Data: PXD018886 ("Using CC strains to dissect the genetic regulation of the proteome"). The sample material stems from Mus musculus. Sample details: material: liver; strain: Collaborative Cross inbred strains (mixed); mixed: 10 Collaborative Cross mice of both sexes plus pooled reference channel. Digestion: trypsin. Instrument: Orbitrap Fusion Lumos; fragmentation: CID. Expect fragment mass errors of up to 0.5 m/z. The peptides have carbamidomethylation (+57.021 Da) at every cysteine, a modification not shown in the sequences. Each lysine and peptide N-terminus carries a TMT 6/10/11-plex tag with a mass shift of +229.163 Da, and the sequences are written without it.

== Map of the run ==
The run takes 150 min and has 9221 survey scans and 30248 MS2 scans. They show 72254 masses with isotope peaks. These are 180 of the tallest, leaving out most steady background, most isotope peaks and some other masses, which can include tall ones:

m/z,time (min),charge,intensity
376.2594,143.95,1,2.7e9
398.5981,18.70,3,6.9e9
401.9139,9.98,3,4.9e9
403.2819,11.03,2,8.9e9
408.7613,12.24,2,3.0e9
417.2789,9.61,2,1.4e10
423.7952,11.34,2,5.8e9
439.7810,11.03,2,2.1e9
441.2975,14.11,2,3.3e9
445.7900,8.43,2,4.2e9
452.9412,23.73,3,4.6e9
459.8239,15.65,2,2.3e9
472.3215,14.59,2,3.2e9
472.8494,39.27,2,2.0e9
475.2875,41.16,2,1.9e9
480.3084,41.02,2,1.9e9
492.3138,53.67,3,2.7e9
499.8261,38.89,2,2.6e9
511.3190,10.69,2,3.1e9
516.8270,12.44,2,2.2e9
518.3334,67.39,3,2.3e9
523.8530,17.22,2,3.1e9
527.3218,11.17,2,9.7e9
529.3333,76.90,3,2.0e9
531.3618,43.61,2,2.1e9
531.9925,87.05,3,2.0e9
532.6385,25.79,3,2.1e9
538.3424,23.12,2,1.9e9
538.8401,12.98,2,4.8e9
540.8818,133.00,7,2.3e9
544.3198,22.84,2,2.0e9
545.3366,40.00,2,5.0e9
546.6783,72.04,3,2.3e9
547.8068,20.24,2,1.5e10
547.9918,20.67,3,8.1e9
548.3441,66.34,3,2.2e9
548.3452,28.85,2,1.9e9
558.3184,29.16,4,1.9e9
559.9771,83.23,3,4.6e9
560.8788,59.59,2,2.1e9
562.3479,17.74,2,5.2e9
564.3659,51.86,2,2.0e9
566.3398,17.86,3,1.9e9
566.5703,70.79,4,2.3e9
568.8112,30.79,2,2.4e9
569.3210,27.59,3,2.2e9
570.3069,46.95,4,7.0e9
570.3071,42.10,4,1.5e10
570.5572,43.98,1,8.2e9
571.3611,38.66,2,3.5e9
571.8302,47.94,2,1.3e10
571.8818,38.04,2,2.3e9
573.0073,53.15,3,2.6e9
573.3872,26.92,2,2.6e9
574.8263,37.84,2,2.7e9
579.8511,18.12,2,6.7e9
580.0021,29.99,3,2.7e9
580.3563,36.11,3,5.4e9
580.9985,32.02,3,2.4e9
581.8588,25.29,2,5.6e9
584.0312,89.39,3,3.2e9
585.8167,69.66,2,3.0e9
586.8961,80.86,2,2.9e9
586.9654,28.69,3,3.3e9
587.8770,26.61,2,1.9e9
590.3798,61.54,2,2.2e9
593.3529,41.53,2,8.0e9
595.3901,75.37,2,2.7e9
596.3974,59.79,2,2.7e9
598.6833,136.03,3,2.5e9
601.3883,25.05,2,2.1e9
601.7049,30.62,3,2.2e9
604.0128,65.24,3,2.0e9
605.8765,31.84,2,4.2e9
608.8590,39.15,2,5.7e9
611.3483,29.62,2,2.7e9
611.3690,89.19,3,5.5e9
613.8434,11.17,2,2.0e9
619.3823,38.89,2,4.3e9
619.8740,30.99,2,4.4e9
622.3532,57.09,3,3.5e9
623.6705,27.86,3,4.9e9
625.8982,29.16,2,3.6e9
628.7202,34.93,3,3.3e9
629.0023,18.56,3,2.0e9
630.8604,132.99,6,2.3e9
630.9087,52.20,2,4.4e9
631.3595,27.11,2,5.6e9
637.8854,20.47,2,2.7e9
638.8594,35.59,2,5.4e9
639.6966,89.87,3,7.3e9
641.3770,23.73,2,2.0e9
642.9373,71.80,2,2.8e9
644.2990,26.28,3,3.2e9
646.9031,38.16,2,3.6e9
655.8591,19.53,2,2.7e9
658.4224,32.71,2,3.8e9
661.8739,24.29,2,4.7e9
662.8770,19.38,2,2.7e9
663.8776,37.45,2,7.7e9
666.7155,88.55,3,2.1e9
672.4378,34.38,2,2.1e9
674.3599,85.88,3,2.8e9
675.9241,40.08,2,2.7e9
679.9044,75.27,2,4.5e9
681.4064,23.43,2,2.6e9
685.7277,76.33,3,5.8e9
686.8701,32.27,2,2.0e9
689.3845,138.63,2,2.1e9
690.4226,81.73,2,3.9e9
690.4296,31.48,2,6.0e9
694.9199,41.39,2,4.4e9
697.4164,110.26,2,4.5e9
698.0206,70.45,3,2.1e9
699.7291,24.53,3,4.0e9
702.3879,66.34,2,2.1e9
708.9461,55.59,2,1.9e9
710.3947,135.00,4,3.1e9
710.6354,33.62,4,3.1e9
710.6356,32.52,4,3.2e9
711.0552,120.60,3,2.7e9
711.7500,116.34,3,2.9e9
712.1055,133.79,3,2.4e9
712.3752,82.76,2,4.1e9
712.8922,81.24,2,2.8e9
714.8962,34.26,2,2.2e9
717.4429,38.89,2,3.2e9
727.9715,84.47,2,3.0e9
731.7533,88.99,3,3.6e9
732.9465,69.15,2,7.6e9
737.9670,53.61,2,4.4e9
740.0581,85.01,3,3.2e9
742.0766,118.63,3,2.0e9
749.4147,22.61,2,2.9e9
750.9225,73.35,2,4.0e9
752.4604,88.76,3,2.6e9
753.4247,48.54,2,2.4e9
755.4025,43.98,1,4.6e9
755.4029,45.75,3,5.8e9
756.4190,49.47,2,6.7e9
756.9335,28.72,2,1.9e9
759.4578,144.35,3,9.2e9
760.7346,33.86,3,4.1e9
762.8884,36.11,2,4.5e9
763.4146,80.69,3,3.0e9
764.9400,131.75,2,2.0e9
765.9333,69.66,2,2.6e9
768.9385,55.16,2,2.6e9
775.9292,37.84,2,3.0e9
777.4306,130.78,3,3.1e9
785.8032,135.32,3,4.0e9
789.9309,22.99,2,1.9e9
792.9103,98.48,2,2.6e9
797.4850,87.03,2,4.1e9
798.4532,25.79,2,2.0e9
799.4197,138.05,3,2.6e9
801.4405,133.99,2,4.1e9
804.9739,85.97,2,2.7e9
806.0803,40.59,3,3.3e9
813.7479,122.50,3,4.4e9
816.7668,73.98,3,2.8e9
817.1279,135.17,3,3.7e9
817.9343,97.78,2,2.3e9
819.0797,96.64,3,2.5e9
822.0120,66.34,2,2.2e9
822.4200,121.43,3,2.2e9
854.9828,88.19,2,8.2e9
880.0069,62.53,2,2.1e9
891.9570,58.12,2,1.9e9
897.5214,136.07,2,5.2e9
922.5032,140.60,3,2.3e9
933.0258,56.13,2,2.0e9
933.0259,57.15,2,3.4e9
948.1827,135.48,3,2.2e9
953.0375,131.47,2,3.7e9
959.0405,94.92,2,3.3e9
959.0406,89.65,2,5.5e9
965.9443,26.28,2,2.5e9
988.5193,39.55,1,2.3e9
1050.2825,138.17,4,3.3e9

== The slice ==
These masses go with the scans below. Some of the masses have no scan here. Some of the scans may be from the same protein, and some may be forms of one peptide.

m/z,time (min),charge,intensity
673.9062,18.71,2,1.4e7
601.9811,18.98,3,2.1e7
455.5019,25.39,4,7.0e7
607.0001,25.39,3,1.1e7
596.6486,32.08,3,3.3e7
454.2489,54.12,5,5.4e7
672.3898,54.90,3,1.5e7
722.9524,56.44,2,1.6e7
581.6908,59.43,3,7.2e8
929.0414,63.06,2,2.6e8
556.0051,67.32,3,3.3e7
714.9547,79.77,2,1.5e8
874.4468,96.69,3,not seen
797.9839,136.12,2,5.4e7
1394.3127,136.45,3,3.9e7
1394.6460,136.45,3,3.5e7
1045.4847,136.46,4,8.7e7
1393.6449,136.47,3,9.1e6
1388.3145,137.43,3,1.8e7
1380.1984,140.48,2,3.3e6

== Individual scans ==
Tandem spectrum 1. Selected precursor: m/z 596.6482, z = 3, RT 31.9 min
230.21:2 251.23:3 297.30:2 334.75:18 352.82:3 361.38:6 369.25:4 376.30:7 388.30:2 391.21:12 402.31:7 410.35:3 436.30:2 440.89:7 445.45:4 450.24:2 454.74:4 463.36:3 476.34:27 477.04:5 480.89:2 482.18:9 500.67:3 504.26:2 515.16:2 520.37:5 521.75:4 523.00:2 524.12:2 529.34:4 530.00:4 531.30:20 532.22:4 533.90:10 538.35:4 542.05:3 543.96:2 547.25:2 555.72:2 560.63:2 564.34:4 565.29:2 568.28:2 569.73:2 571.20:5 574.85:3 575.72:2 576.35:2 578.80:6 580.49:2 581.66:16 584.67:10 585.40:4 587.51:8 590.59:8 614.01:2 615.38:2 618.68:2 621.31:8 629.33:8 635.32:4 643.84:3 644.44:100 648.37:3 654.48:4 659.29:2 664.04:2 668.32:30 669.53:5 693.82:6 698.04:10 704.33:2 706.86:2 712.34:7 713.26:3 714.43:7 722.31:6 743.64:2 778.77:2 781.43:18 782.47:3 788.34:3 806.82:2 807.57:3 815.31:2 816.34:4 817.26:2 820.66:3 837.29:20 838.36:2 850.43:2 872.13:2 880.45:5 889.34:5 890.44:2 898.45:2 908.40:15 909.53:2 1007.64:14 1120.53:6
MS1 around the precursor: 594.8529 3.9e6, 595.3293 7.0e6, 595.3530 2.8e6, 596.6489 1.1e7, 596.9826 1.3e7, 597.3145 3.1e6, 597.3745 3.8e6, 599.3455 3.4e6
Peak assignments: 668.32 -> y5; 476.34 -> y8 2+; 531.30 -> y4; 837.29 -> b5; 781.43 -> y6; 334.75 -> y5 2+; 908.40 -> b6; 1007.64 -> b7; 391.21 -> y6 2+; 533.90 -> y9 2+; 584.67 -> y10 2+; 621.31 -> b3; 590.59 -> parent-H2O 3+; 629.33 -> b9 2+; 714.43 -> y12 2+; 402.31 -> y3; 440.89 -> y7 2+; 722.31 -> b4; 1120.53 -> b8; 693.82 -> b10 2+; 880.45 -> y7; 532.22 -> y4 isotope; 782.47 -> y6 isotope; 909.53 -> b6 isotope; 838.36 -> b5 isotope
Best match: MPYTN[Deamidated]AVIHEVQR (99%)

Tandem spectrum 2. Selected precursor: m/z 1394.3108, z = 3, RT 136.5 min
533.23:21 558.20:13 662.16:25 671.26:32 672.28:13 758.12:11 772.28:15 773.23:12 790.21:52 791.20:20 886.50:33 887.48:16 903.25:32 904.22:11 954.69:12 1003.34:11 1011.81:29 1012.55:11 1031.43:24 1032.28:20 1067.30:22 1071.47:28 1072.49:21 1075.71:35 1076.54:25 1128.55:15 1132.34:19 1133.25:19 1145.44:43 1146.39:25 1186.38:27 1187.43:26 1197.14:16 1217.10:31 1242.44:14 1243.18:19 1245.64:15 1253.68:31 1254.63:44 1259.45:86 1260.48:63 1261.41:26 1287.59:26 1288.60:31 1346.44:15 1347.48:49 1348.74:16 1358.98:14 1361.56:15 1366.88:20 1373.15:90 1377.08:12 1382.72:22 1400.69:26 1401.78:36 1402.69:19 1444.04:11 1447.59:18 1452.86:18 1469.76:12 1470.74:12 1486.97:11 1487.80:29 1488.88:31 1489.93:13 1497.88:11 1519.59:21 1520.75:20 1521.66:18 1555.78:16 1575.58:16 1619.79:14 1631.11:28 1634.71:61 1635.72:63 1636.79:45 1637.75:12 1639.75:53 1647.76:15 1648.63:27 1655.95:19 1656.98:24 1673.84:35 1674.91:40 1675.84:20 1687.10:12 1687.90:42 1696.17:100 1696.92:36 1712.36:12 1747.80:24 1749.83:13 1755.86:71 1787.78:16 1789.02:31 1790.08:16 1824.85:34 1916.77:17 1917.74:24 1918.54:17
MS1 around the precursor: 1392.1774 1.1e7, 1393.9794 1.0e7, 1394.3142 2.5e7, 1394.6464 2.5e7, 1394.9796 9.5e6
Peak assignments: 1696.17 -> b27 2+; 1259.45 -> y10; 1635.72 -> y13 isotope; 1260.48 -> y10 isotope; 1634.71 -> y13; 790.21 -> y6; 1347.48 -> y21 2+; 1145.44 -> y9; 1674.91 -> b13 isotope; 1673.84 -> b13; 1075.71 -> y17 2+; 886.50 -> b6; 903.25 -> y7; 671.26 -> b4; 1217.10 -> b19 2+; 1253.68 -> y20 2+; 1011.81 -> y16 2+; 1487.80 -> b12; 1071.47 -> b8; 1186.38 -> b9; 1400.69 -> b11; 1287.59 -> b10; 662.16 -> y5; 1146.39 -> y9 isotope; 1747.80 -> y14; 1031.43 -> y8; 1917.74 -> b15 isotope; 1382.72 -> b11-H2O; 1072.49 -> b8 isotope; 1519.59 -> y12; 533.23 -> y4; 1520.75 -> y12 isotope; 1032.28 -> y8 isotope; 791.20 -> y6 isotope; 1132.34 -> y18 2+; 1447.59 -> y23 2+; 1916.77 -> b15; 1197.14 -> y19 2+; 887.48 -> b6 isotope; 1787.78 -> b14; 772.28 -> y6-H2O; 1647.76 -> y27 2+; 1242.44 -> y10-NH3; 672.28 -> b4 isotope; 558.20 -> b3; 904.22 -> y7 isotope; 1497.88 -> y24 2+
Best match: QEALSQGQDTLSWNEIQN[Deamidated]CIDM[Oxidation]INNQIQEENDR picked at isotope +1 (35%) or QEALSQGQDTLSWN[Deamidated]EIQNCIDM[Oxidation]INNQIQEENDR picked at isotope +1 (20%) or QEALSQGQDTLSWNEIQNCIDM[Oxidation]IN[Deamidated]NQIQEENDR picked at isotope +1 (10%) or QEALSQGQDTLSWNEIQ[Deamidated]NCIDM[Oxidation]INNQIQEENDR picked at isotope +1 (10%)

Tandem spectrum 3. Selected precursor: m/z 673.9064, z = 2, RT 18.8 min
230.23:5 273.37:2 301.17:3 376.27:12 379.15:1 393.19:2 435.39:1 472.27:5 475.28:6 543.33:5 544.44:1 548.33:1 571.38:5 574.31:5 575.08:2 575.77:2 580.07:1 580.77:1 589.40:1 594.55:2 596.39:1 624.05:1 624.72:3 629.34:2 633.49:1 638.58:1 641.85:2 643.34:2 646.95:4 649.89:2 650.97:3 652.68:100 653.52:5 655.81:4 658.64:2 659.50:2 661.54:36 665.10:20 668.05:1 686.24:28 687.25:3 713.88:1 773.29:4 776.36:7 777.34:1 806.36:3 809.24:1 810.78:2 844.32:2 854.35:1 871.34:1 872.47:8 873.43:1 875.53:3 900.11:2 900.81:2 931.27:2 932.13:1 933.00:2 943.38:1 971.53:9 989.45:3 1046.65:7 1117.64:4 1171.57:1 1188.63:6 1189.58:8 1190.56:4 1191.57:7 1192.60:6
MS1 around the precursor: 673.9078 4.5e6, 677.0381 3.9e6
Peak assignments: 661.54 -> y4; 686.24 -> b5; 665.10 -> parent-H2O 2+; 376.27 -> y1; 971.53 -> b8; 872.47 -> b7; 776.36 -> y5; 1046.65 -> y8; 475.28 -> y2; 472.27 -> b3; 571.38 -> b4; 543.33 -> a4; 574.31 -> y3; 773.29 -> b6; 875.53 -> y6; 989.45 -> y7; 687.25 -> b5 isotope; 301.17 -> b1; 643.34 -> y4-H2O; 873.43 -> b7 isotope; 777.34 -> y5 isotope
Best match: AGNVDSVVK (99%)

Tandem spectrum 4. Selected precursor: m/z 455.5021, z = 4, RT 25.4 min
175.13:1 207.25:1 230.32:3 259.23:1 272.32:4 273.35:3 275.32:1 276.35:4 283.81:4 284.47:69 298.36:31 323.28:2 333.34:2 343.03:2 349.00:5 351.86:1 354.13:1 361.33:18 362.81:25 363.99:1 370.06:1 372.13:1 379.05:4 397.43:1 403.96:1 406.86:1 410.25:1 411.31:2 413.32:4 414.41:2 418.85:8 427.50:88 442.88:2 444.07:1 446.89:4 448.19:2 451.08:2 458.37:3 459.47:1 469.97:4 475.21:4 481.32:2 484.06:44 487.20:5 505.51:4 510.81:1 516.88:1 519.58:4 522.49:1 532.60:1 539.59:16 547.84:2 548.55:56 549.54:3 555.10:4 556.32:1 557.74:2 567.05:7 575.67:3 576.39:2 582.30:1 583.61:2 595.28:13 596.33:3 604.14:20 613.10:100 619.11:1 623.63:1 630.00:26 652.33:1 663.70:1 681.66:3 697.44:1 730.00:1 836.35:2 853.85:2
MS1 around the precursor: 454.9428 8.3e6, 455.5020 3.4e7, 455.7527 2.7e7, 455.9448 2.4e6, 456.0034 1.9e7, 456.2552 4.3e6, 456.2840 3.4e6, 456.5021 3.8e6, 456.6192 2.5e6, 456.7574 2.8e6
Peak assignments: 613.10 -> y10 2+; 427.50 -> y7 2+ or b5 2+; 548.55 -> y9 2+; 484.06 -> y8 2+ or b6 2+; 298.36 -> b3 2+; 362.81 -> b4 2+; 604.14 -> y10-H2O 2+; 361.33 -> b1; 539.59 -> y9-H2O 2+ or y4-NH3; 595.28 -> b3; 379.05 -> y6 2+; 272.32 -> y2; 596.33 -> b3 isotope; 681.66 -> y11 2+; 458.37 -> b2; 411.31 -> y3-NH3; 333.34 -> a1; 459.47 -> b2 isotope
Best match: MPHEELPSLQRPR (99%)

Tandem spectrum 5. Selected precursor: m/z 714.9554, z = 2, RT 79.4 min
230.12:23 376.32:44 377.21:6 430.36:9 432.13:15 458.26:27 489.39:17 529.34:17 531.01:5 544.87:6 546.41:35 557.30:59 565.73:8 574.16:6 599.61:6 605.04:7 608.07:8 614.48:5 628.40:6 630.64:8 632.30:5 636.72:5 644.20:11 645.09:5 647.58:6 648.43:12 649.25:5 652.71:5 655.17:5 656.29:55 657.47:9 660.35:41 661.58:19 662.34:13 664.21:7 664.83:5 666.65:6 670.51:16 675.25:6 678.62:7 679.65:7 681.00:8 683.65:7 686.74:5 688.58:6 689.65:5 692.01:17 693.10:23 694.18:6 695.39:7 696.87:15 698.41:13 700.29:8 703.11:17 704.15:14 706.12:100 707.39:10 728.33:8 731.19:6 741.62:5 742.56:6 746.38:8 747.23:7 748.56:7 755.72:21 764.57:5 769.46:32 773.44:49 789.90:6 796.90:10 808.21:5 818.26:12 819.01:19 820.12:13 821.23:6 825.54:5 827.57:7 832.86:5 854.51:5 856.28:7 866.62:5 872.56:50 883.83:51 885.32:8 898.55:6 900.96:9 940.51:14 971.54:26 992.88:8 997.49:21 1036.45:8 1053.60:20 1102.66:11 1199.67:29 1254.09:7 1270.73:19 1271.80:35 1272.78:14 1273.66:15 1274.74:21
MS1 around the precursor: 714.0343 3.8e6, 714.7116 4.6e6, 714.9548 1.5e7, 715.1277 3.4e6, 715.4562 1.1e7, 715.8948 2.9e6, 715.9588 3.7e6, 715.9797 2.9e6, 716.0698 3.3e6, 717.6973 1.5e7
Peak assignments: 706.12 -> parent-H2O 2+; 557.30 -> b3; 656.29 -> b4; 872.56 -> y6; 773.44 -> y5; 376.32 -> y1; 660.35 -> y4; 546.41 -> y3; 769.46 -> b5; 458.26 -> b2; 971.54 -> y7; 1053.60 -> b8; 489.39 -> y2; 529.34 -> a3 or y3-NH3; 940.51 -> b7; 1102.66 -> y8; 657.47 -> b4 isotope; 430.36 -> a2; 1036.45 -> b8-NH3; 377.21 -> y1 isotope; 628.40 -> a4; 866.62 -> b6-NH3
Best match: PMVVINGLK (99%)

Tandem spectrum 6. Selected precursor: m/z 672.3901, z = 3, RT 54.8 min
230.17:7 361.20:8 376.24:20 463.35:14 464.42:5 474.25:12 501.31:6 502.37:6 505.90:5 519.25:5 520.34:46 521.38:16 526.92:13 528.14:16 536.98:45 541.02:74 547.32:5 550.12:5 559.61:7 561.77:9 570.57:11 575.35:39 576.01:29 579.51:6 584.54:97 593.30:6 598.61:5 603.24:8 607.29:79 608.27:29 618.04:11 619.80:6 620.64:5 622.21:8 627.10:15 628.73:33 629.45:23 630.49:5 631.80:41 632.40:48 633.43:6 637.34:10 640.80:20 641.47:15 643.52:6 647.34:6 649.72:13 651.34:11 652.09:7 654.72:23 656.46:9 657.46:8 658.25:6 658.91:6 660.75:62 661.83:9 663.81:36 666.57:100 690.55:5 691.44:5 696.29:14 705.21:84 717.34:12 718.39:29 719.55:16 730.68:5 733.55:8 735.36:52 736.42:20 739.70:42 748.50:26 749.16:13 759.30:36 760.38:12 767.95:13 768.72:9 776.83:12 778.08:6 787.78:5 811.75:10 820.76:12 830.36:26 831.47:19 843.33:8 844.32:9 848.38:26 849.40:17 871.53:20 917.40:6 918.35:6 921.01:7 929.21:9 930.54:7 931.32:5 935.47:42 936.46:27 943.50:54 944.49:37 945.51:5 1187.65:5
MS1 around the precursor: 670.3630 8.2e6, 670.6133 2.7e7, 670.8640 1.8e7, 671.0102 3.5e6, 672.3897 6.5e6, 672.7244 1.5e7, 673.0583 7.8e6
Peak assignments: 666.57 -> parent-H2O 3+; 584.54 -> b9 2+; 705.21 -> b11 2+; 607.29 -> y4; 541.02 -> b8 2+; 943.50 -> b7; 735.36 -> y5; 520.34 -> y3; 536.98 -> y8 2+; 935.47 -> y7; 631.80 -> b10-H2O 2+; 575.35 -> b9-H2O 2+; 944.49 -> b7 isotope; 759.30 -> b5; 628.73 -> y10 2+; 608.27 -> y4 isotope; 936.46 -> y7 isotope; 748.50 -> b12 2+; 830.36 -> b6 or y6-H2O; 848.38 -> y6; 640.80 -> b10 2+; 736.42 -> y5 isotope; 376.24 -> y1; 849.40 -> y6 isotope; 521.38 -> y3 isotope; 463.35 -> y2 or b7-H2O 2+; 767.95 -> b13-H2O 2+; 760.38 -> b5 isotope; 776.83 -> b13 2+; 717.34 -> y5-H2O; 619.80 -> y10-H2O 2+; 593.30 -> y9 2+
Best match: VITTDALHSLQSGSK (99%)

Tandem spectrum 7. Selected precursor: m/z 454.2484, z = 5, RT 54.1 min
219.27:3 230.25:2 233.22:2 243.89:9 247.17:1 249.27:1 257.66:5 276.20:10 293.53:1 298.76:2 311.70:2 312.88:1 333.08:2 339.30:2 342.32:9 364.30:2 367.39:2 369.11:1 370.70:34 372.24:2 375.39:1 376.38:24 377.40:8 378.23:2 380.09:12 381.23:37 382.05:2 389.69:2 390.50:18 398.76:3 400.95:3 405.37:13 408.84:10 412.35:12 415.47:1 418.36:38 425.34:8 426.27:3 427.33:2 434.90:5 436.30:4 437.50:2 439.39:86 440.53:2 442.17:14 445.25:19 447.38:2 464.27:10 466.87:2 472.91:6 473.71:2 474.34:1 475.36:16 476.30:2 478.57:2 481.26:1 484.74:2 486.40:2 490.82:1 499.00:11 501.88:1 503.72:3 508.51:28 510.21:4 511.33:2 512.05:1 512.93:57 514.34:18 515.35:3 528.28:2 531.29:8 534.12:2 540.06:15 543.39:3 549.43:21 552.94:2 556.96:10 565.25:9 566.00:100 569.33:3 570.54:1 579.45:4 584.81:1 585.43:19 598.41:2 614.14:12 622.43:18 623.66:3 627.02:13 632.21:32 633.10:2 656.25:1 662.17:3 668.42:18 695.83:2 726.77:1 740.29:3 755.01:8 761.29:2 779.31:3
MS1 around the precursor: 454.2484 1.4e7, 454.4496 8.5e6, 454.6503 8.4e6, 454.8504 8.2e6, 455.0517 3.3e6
Peak assignments: 566.00 -> y8 2+; 439.39 -> b5 2+; 512.93 -> b6 2+; 418.36 -> b8 3+; 370.70 -> b4 2+; 508.51 -> y7 2+; 376.38 -> y1; 622.43 -> y3 or y9 2+; 514.34 -> b2; 475.36 -> y2; 442.17 -> b9 3+; 627.02 -> b8 2+; 408.84 -> y5 2+; 755.01 -> b11 2+; 740.29 -> b4; 569.33 -> b7 2+; 515.35 -> b2 isotope; 476.30 -> y2 isotope
Best match: FHPEHFLDAQGHFVK (99%)

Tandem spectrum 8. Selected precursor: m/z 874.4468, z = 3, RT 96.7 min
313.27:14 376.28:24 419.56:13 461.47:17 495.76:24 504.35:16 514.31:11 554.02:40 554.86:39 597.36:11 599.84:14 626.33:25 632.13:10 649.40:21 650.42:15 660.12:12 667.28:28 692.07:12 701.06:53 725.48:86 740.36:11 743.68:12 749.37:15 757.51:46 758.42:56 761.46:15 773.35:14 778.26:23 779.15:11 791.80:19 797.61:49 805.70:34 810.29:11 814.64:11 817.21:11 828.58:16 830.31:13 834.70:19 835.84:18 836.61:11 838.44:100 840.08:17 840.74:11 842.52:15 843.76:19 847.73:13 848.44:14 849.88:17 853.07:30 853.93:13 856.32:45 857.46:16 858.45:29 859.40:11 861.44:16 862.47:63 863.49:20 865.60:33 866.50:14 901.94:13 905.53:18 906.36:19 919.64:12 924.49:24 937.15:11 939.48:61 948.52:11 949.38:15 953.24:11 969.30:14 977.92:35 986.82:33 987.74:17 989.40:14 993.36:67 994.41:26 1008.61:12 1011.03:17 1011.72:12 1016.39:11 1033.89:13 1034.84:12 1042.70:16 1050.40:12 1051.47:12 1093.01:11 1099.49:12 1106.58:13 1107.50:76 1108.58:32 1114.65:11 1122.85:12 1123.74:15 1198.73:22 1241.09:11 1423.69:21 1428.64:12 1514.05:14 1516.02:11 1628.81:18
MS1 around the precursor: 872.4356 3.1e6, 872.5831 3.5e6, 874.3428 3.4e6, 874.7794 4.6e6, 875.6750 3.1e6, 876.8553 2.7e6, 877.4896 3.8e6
Peak assignments: 838.44 -> b6; 725.48 -> b5; 993.36 -> y6; 939.48 -> b7; 758.42 -> b12 2+; 554.02 -> y7 2+; 977.92 -> b16 2+; 858.45 -> b14 2+; 667.28 -> y3; 994.41 -> y6 isotope; 626.33 -> b4; 376.28 -> y1; 778.26 -> y4; 1198.73 -> b9; 1423.69 -> y10; 906.36 -> y5; 1628.81 -> b13; 504.35 -> y2; 1123.74 -> b18 2+; 949.38 -> y14 2+; 599.84 -> b9 2+; 1106.58 -> y7; 1033.89 -> y16 2+; 1099.49 -> b8; 1428.64 -> b11; 779.15 -> y4 isotope; 1114.65 -> b18-H2O 2+; 597.36 -> y8 2+
Best match: NPNAVLTCVDDSLSQE[Dehydrated]YQK (45%) or NPNAVLTCVDDSLS[Dehydrated]QEYQK (35%)
Positional isomers that this scan does not fully resolve.

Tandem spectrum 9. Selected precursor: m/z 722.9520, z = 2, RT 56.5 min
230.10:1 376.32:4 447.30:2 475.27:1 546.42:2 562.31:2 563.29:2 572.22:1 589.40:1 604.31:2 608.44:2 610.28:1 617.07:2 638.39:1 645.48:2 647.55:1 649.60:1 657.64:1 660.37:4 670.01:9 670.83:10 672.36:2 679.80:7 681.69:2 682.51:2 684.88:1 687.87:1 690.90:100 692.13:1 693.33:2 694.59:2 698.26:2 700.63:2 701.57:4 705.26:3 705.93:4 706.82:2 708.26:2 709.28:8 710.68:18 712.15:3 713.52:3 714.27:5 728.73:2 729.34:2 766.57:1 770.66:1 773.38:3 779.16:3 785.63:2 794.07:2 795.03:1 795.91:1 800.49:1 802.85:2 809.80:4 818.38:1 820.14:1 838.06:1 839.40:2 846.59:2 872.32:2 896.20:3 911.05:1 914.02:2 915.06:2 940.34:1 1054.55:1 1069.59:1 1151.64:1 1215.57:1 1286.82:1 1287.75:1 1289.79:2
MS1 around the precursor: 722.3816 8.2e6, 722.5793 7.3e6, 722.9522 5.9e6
Against scan 5, the neutral mass is about 15.99 Da heavier. Shared peaks include that scan's y1, y4 and y5. Shifted by that mass: that scan's b5 to 785.63.
Peak assignments: 660.37 -> y4; 376.32 -> y1; 773.38 -> y5; 785.63 -> b5
Best match: PM[Oxidation]VVINGLK (70%)

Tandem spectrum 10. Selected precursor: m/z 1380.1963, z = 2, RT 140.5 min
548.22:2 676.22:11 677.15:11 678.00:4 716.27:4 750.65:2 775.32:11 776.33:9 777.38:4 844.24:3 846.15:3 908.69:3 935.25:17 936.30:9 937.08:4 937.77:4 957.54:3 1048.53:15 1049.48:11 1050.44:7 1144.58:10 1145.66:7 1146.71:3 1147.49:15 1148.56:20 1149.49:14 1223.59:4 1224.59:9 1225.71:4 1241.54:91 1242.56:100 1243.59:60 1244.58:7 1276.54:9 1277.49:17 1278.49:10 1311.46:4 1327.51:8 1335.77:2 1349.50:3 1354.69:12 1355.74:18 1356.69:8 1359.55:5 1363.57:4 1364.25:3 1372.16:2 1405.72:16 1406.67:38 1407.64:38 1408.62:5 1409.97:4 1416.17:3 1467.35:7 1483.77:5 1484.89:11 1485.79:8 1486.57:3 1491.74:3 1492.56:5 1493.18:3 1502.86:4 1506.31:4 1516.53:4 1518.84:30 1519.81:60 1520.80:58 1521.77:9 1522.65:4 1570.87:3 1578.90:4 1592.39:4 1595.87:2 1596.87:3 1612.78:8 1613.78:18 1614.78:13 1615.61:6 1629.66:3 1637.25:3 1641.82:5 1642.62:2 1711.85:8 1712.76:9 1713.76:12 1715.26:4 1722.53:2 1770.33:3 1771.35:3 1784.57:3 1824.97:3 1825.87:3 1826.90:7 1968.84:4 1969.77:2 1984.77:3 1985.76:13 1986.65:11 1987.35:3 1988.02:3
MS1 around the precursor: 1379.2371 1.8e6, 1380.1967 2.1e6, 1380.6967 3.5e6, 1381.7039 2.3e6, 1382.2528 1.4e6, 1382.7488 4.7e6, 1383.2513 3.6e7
Peak assignments: 1241.54 -> y11; 1518.84 -> b10; 935.25 -> b5; 1405.72 -> b9; 1048.53 -> b6; 1147.49 -> b7; 1354.69 -> y12; 676.22 -> b3; 1049.48 -> b6 isotope; 775.32 -> b4; 1144.58 -> y10; 1224.59 -> y11-NH3; 936.30 -> b5 isotope; 1276.54 -> b8; 1711.85 -> y15; 1612.78 -> y14; 1145.66 -> y10 isotope; 1483.77 -> y13; 1223.59 -> y11-H2O; 1225.71 -> y11-NH3 isotope; 716.27 -> y6; 1824.97 -> y16; 1825.87 -> y16 isotope
Best match: WMEVCLVEELPPTTELEEGLR (99%)

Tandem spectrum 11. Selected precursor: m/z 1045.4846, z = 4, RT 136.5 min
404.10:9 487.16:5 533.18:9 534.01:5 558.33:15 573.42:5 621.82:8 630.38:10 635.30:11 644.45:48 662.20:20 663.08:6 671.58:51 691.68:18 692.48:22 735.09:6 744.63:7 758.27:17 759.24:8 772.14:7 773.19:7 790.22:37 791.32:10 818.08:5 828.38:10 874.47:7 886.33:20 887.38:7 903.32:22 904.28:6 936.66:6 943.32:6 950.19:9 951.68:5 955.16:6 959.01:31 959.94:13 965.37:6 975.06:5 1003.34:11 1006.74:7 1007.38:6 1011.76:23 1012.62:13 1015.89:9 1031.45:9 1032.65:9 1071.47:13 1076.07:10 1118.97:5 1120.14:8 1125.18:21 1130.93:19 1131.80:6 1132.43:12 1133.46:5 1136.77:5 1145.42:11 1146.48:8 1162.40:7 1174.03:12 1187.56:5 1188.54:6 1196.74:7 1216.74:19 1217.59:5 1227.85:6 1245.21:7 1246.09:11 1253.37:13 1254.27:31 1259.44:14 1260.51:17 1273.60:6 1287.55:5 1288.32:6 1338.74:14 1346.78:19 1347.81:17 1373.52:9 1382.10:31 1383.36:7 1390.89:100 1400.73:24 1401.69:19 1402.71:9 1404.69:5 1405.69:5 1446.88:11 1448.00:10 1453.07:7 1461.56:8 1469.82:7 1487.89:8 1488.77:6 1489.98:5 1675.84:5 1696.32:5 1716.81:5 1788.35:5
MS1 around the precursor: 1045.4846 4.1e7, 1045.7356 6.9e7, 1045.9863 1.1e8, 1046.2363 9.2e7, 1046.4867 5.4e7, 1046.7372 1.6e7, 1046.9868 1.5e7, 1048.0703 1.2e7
Peak assignments: 671.58 -> b4; 644.45 -> b10 2+; 790.22 -> y6; 959.01 -> b15 2+; 1400.73 -> b11; 1011.76 -> y16 2+; 903.32 -> y7; 662.20 -> y5; 886.33 -> b6 or y7-NH3; 1216.74 -> b19 2+; 1346.78 -> y21 2+; 1401.69 -> b11 isotope; 758.27 -> b5; 558.33 -> b3; 1259.44 -> y10; 1253.37 -> y20 2+; 1071.47 -> b8; 1132.43 -> y18 2+; 1145.42 -> y9; 1446.88 -> y23 2+; 791.32 -> y6 isotope; 630.38 -> y10 2+; 1015.89 -> b16 2+; 533.18 -> y4; 1031.45 -> y8; 404.10 -> y3; 759.24 -> b5 isotope; 1146.48 -> y9 isotope; 772.14 -> y6-H2O; 874.47 -> y14 2+; 1196.74 -> y19 2+; 663.08 -> y5 isotope; 904.28 -> y7 isotope; 943.32 -> b7; 573.42 -> y9 2+; 487.16 -> b2; 1287.55 -> b10
Best match: QEALSQGQDTLSWNEIQNCIDM[Oxidation]INNQIQEENDR (99%)

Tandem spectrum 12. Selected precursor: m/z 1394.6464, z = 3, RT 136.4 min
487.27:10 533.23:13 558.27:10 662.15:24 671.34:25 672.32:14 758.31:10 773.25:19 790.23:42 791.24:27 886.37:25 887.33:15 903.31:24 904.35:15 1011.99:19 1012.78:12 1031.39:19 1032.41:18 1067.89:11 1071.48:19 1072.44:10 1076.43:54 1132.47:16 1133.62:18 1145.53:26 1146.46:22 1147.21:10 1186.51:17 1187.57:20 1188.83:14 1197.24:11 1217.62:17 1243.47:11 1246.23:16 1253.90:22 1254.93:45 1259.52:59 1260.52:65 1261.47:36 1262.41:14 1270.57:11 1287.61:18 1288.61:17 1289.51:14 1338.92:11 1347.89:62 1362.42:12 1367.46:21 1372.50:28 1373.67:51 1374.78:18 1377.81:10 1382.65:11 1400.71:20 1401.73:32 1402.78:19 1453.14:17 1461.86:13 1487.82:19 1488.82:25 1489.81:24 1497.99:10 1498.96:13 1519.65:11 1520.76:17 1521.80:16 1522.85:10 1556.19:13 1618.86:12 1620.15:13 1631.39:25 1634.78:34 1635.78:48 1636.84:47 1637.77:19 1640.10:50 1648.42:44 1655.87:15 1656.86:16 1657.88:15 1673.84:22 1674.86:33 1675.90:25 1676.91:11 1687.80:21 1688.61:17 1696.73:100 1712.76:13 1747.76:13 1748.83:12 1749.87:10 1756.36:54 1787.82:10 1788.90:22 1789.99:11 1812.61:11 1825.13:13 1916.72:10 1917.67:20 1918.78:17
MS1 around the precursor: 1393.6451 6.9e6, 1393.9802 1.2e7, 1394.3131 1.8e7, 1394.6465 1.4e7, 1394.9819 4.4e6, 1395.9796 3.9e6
Peak assignments: 1260.52 -> y10; 1076.43 -> y17 2+; 1373.67 -> y11; 1635.78 -> y13; 1636.84 -> y13 isotope; 790.23 -> y6; 1261.47 -> y10 isotope; 791.24 -> y6 isotope; 671.34 -> b4; 886.37 -> b6 or y7-NH3; 662.15 -> y5; 903.31 -> y7; 1253.90 -> y20 2+; 1673.84 -> b13; 1400.71 -> b11; 1487.82 -> b12; 1011.99 -> y16 2+; 1031.39 -> y8; 773.25 -> y6-NH3; 1071.48 -> b8; 1287.61 -> b10; 1374.78 -> y11 isotope; 1288.61 -> b10 isotope; 1186.51 -> b9; 1520.76 -> y12; 1521.80 -> y12 isotope; 1656.86 -> b13-H2O isotope; 1132.47 -> y18 2+; 904.35 -> y7 isotope; 1655.87 -> b13-H2O; 672.32 -> b4 isotope; 533.23 -> y4; 1197.24 -> y19 2+; 1382.65 -> b11-H2O; 1270.57 -> b10-NH3; 1243.47 -> y10-NH3; 558.27 -> b3; 758.31 -> b5; 1072.44 -> b8 isotope; 1497.99 -> y24 2+; 1916.72 -> b15; 1787.82 -> b14; 487.27 -> b2
Best match: QEALSQGQDTLSWNEIQNCIDM[Oxidation]INN[Deamidated]QIQEENDR picked at isotope +2 (25%) or QEALSQGQDTLSWNEIQNCIDM[Oxidation]IN[Deamidated]NQIQEENDR picked at isotope +2 (15%) or QEALSQGQDTLSWNEIQNCIDM[Oxidation]INNQIQ[Deamidated]EENDR picked at isotope +2 (15%) or QEALSQGQDTLSWNEIQNCIDM[Oxidation]INNQIQEENDR picked at isotope +3 (15%)
Deamidation and a 13C precursor both add about 1 Da.

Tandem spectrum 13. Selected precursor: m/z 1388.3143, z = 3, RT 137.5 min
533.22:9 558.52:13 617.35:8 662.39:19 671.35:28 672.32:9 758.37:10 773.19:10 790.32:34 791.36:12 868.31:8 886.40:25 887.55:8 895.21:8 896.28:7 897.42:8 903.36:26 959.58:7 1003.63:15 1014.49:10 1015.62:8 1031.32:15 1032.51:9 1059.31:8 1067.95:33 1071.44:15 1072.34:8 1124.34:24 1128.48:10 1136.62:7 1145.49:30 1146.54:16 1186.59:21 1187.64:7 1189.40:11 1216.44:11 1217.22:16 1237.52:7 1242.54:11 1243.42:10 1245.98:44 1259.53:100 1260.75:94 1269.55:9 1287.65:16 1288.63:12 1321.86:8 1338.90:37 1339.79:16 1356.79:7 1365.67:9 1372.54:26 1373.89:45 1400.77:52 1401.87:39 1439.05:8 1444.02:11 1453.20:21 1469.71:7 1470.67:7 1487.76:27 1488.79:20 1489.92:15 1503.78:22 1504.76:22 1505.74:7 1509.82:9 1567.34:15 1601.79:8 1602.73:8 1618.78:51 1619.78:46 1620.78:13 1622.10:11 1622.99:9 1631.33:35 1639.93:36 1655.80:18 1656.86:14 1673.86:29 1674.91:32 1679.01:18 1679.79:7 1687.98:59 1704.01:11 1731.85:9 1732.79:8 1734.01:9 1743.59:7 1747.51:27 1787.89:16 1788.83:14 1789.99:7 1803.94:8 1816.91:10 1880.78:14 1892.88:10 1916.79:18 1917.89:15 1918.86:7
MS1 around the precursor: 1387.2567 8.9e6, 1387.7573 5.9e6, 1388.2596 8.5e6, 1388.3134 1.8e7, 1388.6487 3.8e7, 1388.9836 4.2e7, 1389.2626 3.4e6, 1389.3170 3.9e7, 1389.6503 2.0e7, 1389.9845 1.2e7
Against scan 11, this peptide measures about 15.99 Da lighter. Recurring here: that scan's b11, y4, y5, y6, y7, y8, y9 and y10. Shifted by that mass, divided by the ion's charge: scan 11's y16 2+ to 1003.63, y21 2+ to 1338.90, y23 2+ to 1439.05.
Peak assignments: 1259.53 -> y10; 1400.77 -> b11; 1618.78 -> y13; 1619.78 -> y13 isotope; 1245.98 -> y20 2+; 1401.87 -> b11 isotope; 1338.90 -> y21 2+; 790.32 -> y6; 1067.95 -> y17 2+; 1674.91 -> b13 isotope; 1145.49 -> y9; 1673.86 -> b13; 671.35 -> b4; 1487.76 -> b12; 1372.54 -> y11; 903.36 -> y7; 886.40 -> b6 or y7-NH3; 1504.76 -> y12 isotope; 1503.78 -> y12; 1186.59 -> b9; 1488.79 -> b12 isotope; 662.39 -> y5; 1655.80 -> b13-H2O; 1916.79 -> b15; 1146.54 -> y9 isotope; 1787.89 -> b14; 1287.65 -> b10; 1917.89 -> b15 isotope; 1003.63 -> y16 2+; 1071.44 -> b8; 1031.32 -> y8; 1656.86 -> b13-H2O isotope; 1788.83 -> b14 isotope; 791.36 -> y6 isotope; 1288.63 -> b10 isotope; 1242.54 -> y10-NH3; 1128.48 -> y9-NH3; 758.37 -> b5; 1243.42 -> y10-NH3 isotope; 1032.51 -> y8 isotope; 1509.82 -> b24 2+; 533.22 -> y4; 672.32 -> b4 isotope; 1269.55 -> b10-H2O; 1731.85 -> y14; 1072.34 -> b8 isotope; 1732.79 -> y14 isotope; 1439.05 -> y23 2+; 1136.62 -> b18 2+; 1469.71 -> b12-H2O; 1187.64 -> b9 isotope
Best match: QEALSQGQDTLSWNEIQNCIDMINNQIQEENDR (99%)

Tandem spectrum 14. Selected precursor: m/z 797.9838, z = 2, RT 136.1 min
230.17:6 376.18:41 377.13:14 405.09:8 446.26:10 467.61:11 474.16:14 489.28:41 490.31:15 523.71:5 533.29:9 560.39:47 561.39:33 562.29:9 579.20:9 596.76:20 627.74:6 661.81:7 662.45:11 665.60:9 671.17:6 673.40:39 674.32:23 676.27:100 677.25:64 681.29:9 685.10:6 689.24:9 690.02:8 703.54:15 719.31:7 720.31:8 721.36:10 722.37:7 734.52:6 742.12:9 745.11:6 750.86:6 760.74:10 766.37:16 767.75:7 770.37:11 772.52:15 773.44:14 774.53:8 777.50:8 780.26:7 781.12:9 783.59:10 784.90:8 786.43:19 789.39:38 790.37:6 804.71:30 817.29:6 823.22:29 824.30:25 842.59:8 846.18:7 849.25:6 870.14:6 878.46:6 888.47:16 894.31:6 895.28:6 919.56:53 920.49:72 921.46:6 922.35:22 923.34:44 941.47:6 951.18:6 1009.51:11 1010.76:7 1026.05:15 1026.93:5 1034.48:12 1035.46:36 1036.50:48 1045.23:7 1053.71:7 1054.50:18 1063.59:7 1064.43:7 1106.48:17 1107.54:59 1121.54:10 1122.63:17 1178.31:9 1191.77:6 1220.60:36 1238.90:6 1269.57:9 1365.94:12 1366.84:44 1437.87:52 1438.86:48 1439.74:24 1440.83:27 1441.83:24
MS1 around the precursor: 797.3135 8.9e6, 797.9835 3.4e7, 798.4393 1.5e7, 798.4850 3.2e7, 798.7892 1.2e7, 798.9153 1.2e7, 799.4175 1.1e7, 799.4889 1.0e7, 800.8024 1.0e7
Peak assignments: 676.27 -> b4; 919.56 -> y6; 560.39 -> y3; 489.28 -> y2; 376.18 -> y1; 673.40 -> y4; 789.39 -> parent-H2O 2+; 1035.46 -> b7; 823.22 -> b5; 922.35 -> b6; 1106.48 -> b8; 490.31 -> y2 isotope; 772.52 -> y5; 377.13 -> y1 isotope; 474.16 -> b2; 1034.48 -> y7; 446.26 -> a2; 1121.54 -> y8; 533.29 -> a3
Best match: PFSDFVLALK (99%)

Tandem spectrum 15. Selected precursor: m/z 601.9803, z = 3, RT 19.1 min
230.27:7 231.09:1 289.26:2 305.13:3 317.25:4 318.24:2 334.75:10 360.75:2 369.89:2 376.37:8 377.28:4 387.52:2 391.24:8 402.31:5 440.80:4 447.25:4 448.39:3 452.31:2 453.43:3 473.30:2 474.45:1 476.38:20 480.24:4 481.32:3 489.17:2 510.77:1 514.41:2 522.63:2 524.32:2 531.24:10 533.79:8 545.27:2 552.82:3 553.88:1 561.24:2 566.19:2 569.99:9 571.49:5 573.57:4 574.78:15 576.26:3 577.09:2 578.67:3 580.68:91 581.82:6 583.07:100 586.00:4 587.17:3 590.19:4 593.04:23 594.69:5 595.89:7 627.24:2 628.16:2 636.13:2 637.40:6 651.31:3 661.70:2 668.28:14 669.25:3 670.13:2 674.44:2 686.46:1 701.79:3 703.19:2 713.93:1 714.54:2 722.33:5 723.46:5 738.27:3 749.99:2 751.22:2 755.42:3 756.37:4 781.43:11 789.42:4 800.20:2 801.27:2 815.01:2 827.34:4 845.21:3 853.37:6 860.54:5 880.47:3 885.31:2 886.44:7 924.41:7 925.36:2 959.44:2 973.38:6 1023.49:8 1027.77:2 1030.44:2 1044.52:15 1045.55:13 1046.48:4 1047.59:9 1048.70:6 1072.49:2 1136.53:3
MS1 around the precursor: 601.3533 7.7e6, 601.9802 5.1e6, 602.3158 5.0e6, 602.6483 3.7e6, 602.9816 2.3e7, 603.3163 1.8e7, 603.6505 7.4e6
Compared with scan 1, the neutral mass is about 16.00 Da heavier. Shared peaks include that scan's y5 2+, y6, y6 2+, y7, y7 2+, y8 2+, y9 2+ and y12 2+. Moved by the same mass: that scan's b4 to 738.27, b5 to 853.37, b6 to 924.41, b7 to 1023.49, b8 to 1136.53.
Peak assignments: 476.38 -> y8 2+; 668.28 -> y5; 781.43 -> y6; 334.75 -> y5 2+; 531.24 -> y4; 533.79 -> y9 2+; 391.24 -> y6 2+; 1023.49 -> b7; 924.41 -> b6; 853.37 -> b5; 402.31 -> y3; 440.80 -> y7 2+; 1136.53 -> b8; 701.79 -> b10 2+; 738.27 -> b4; 880.47 -> y7; 651.31 -> y5-NH3; 669.25 -> y5 isotope; 714.54 -> y12 2+; 925.36 -> b6 isotope
Best match: M[Oxidation]PYTN[Deamidated]AVIHEVQR (98%)

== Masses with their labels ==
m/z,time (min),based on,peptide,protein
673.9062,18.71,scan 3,AGNVDSVVK,Iqgap2
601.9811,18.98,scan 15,M[Oxidation]PYTN[Deamidated]AVIHEVQR,Cyp2d9 (or a close relative)
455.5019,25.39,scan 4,MPHEELPSLQRPR,Iqgap2
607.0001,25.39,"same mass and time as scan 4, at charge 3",MPHEELPSLQRPR,Iqgap2
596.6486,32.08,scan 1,MPYTN[Deamidated]AVIHEVQR,Cyp2d9 (or a close relative)
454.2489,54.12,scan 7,FHPEHFLDAQGHFVK,Cyp2d9 (or a close relative)
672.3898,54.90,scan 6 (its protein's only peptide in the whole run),VITTDALHSLQSGSK,Magi1 (rests on one peptide)
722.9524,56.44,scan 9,PM[Oxidation]VVINGLK (uncertain),"Cyp2d9 (or a close relative), if the peptide is right"
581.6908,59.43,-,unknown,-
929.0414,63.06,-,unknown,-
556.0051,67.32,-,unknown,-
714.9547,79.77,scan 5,PMVVINGLK,Cyp2d9 (or a close relative)
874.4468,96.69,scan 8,NPNAVLTCVDDSLSQE[Dehydrated]YQK (site uncertain),Iqgap2
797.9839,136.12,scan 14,PFSDFVLALK,Bcs1l
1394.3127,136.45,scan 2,QEALSQGQDTLSWNEIQN[Deamidated]CIDM[Oxidation]INNQIQEENDR picked at isotope +1 (only a guess),"Iqgap2, if the peptide is right"
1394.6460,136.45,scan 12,QEALSQGQDTLSWNEIQNCIDM[Oxidation]INN[Deamidated]QIQEENDR picked at isotope +2 (only a guess),"Iqgap2, if the peptide is right"
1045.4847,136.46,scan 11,QEALSQGQDTLSWNEIQNCIDM[Oxidation]INNQIQEENDR,Iqgap2
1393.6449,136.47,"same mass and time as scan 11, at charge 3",QEALSQGQDTLSWNEIQNCIDM[Oxidation]INNQIQEENDR,Iqgap2
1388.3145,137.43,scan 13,QEALSQGQDTLSWNEIQNCIDMINNQIQEENDR,Iqgap2
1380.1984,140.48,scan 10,WMEVCLVEELPPTTELEEGLR,Iqgap2

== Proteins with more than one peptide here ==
- Scans 1, 5, 7 and 15: 3 peptides of Cytochrome P450 2D9 (Cyp2d9, P11714). These scans cover residues 80-88, 356-368 and 418-432 of its 504 residues. Each could also come from a close relative. Scan 9 may belong here too.
- Scans 3, 4, 8, 10, 11 and 13: 5 peptides of Ras GTPase-activating-like protein IQGAP2 (Iqgap2, Q3UQ44). These scans cover residues 1-13, 50-70, 239-257, 421-453 and 718-726 of its 1575 residues. Scans 2 and 12 may belong here too.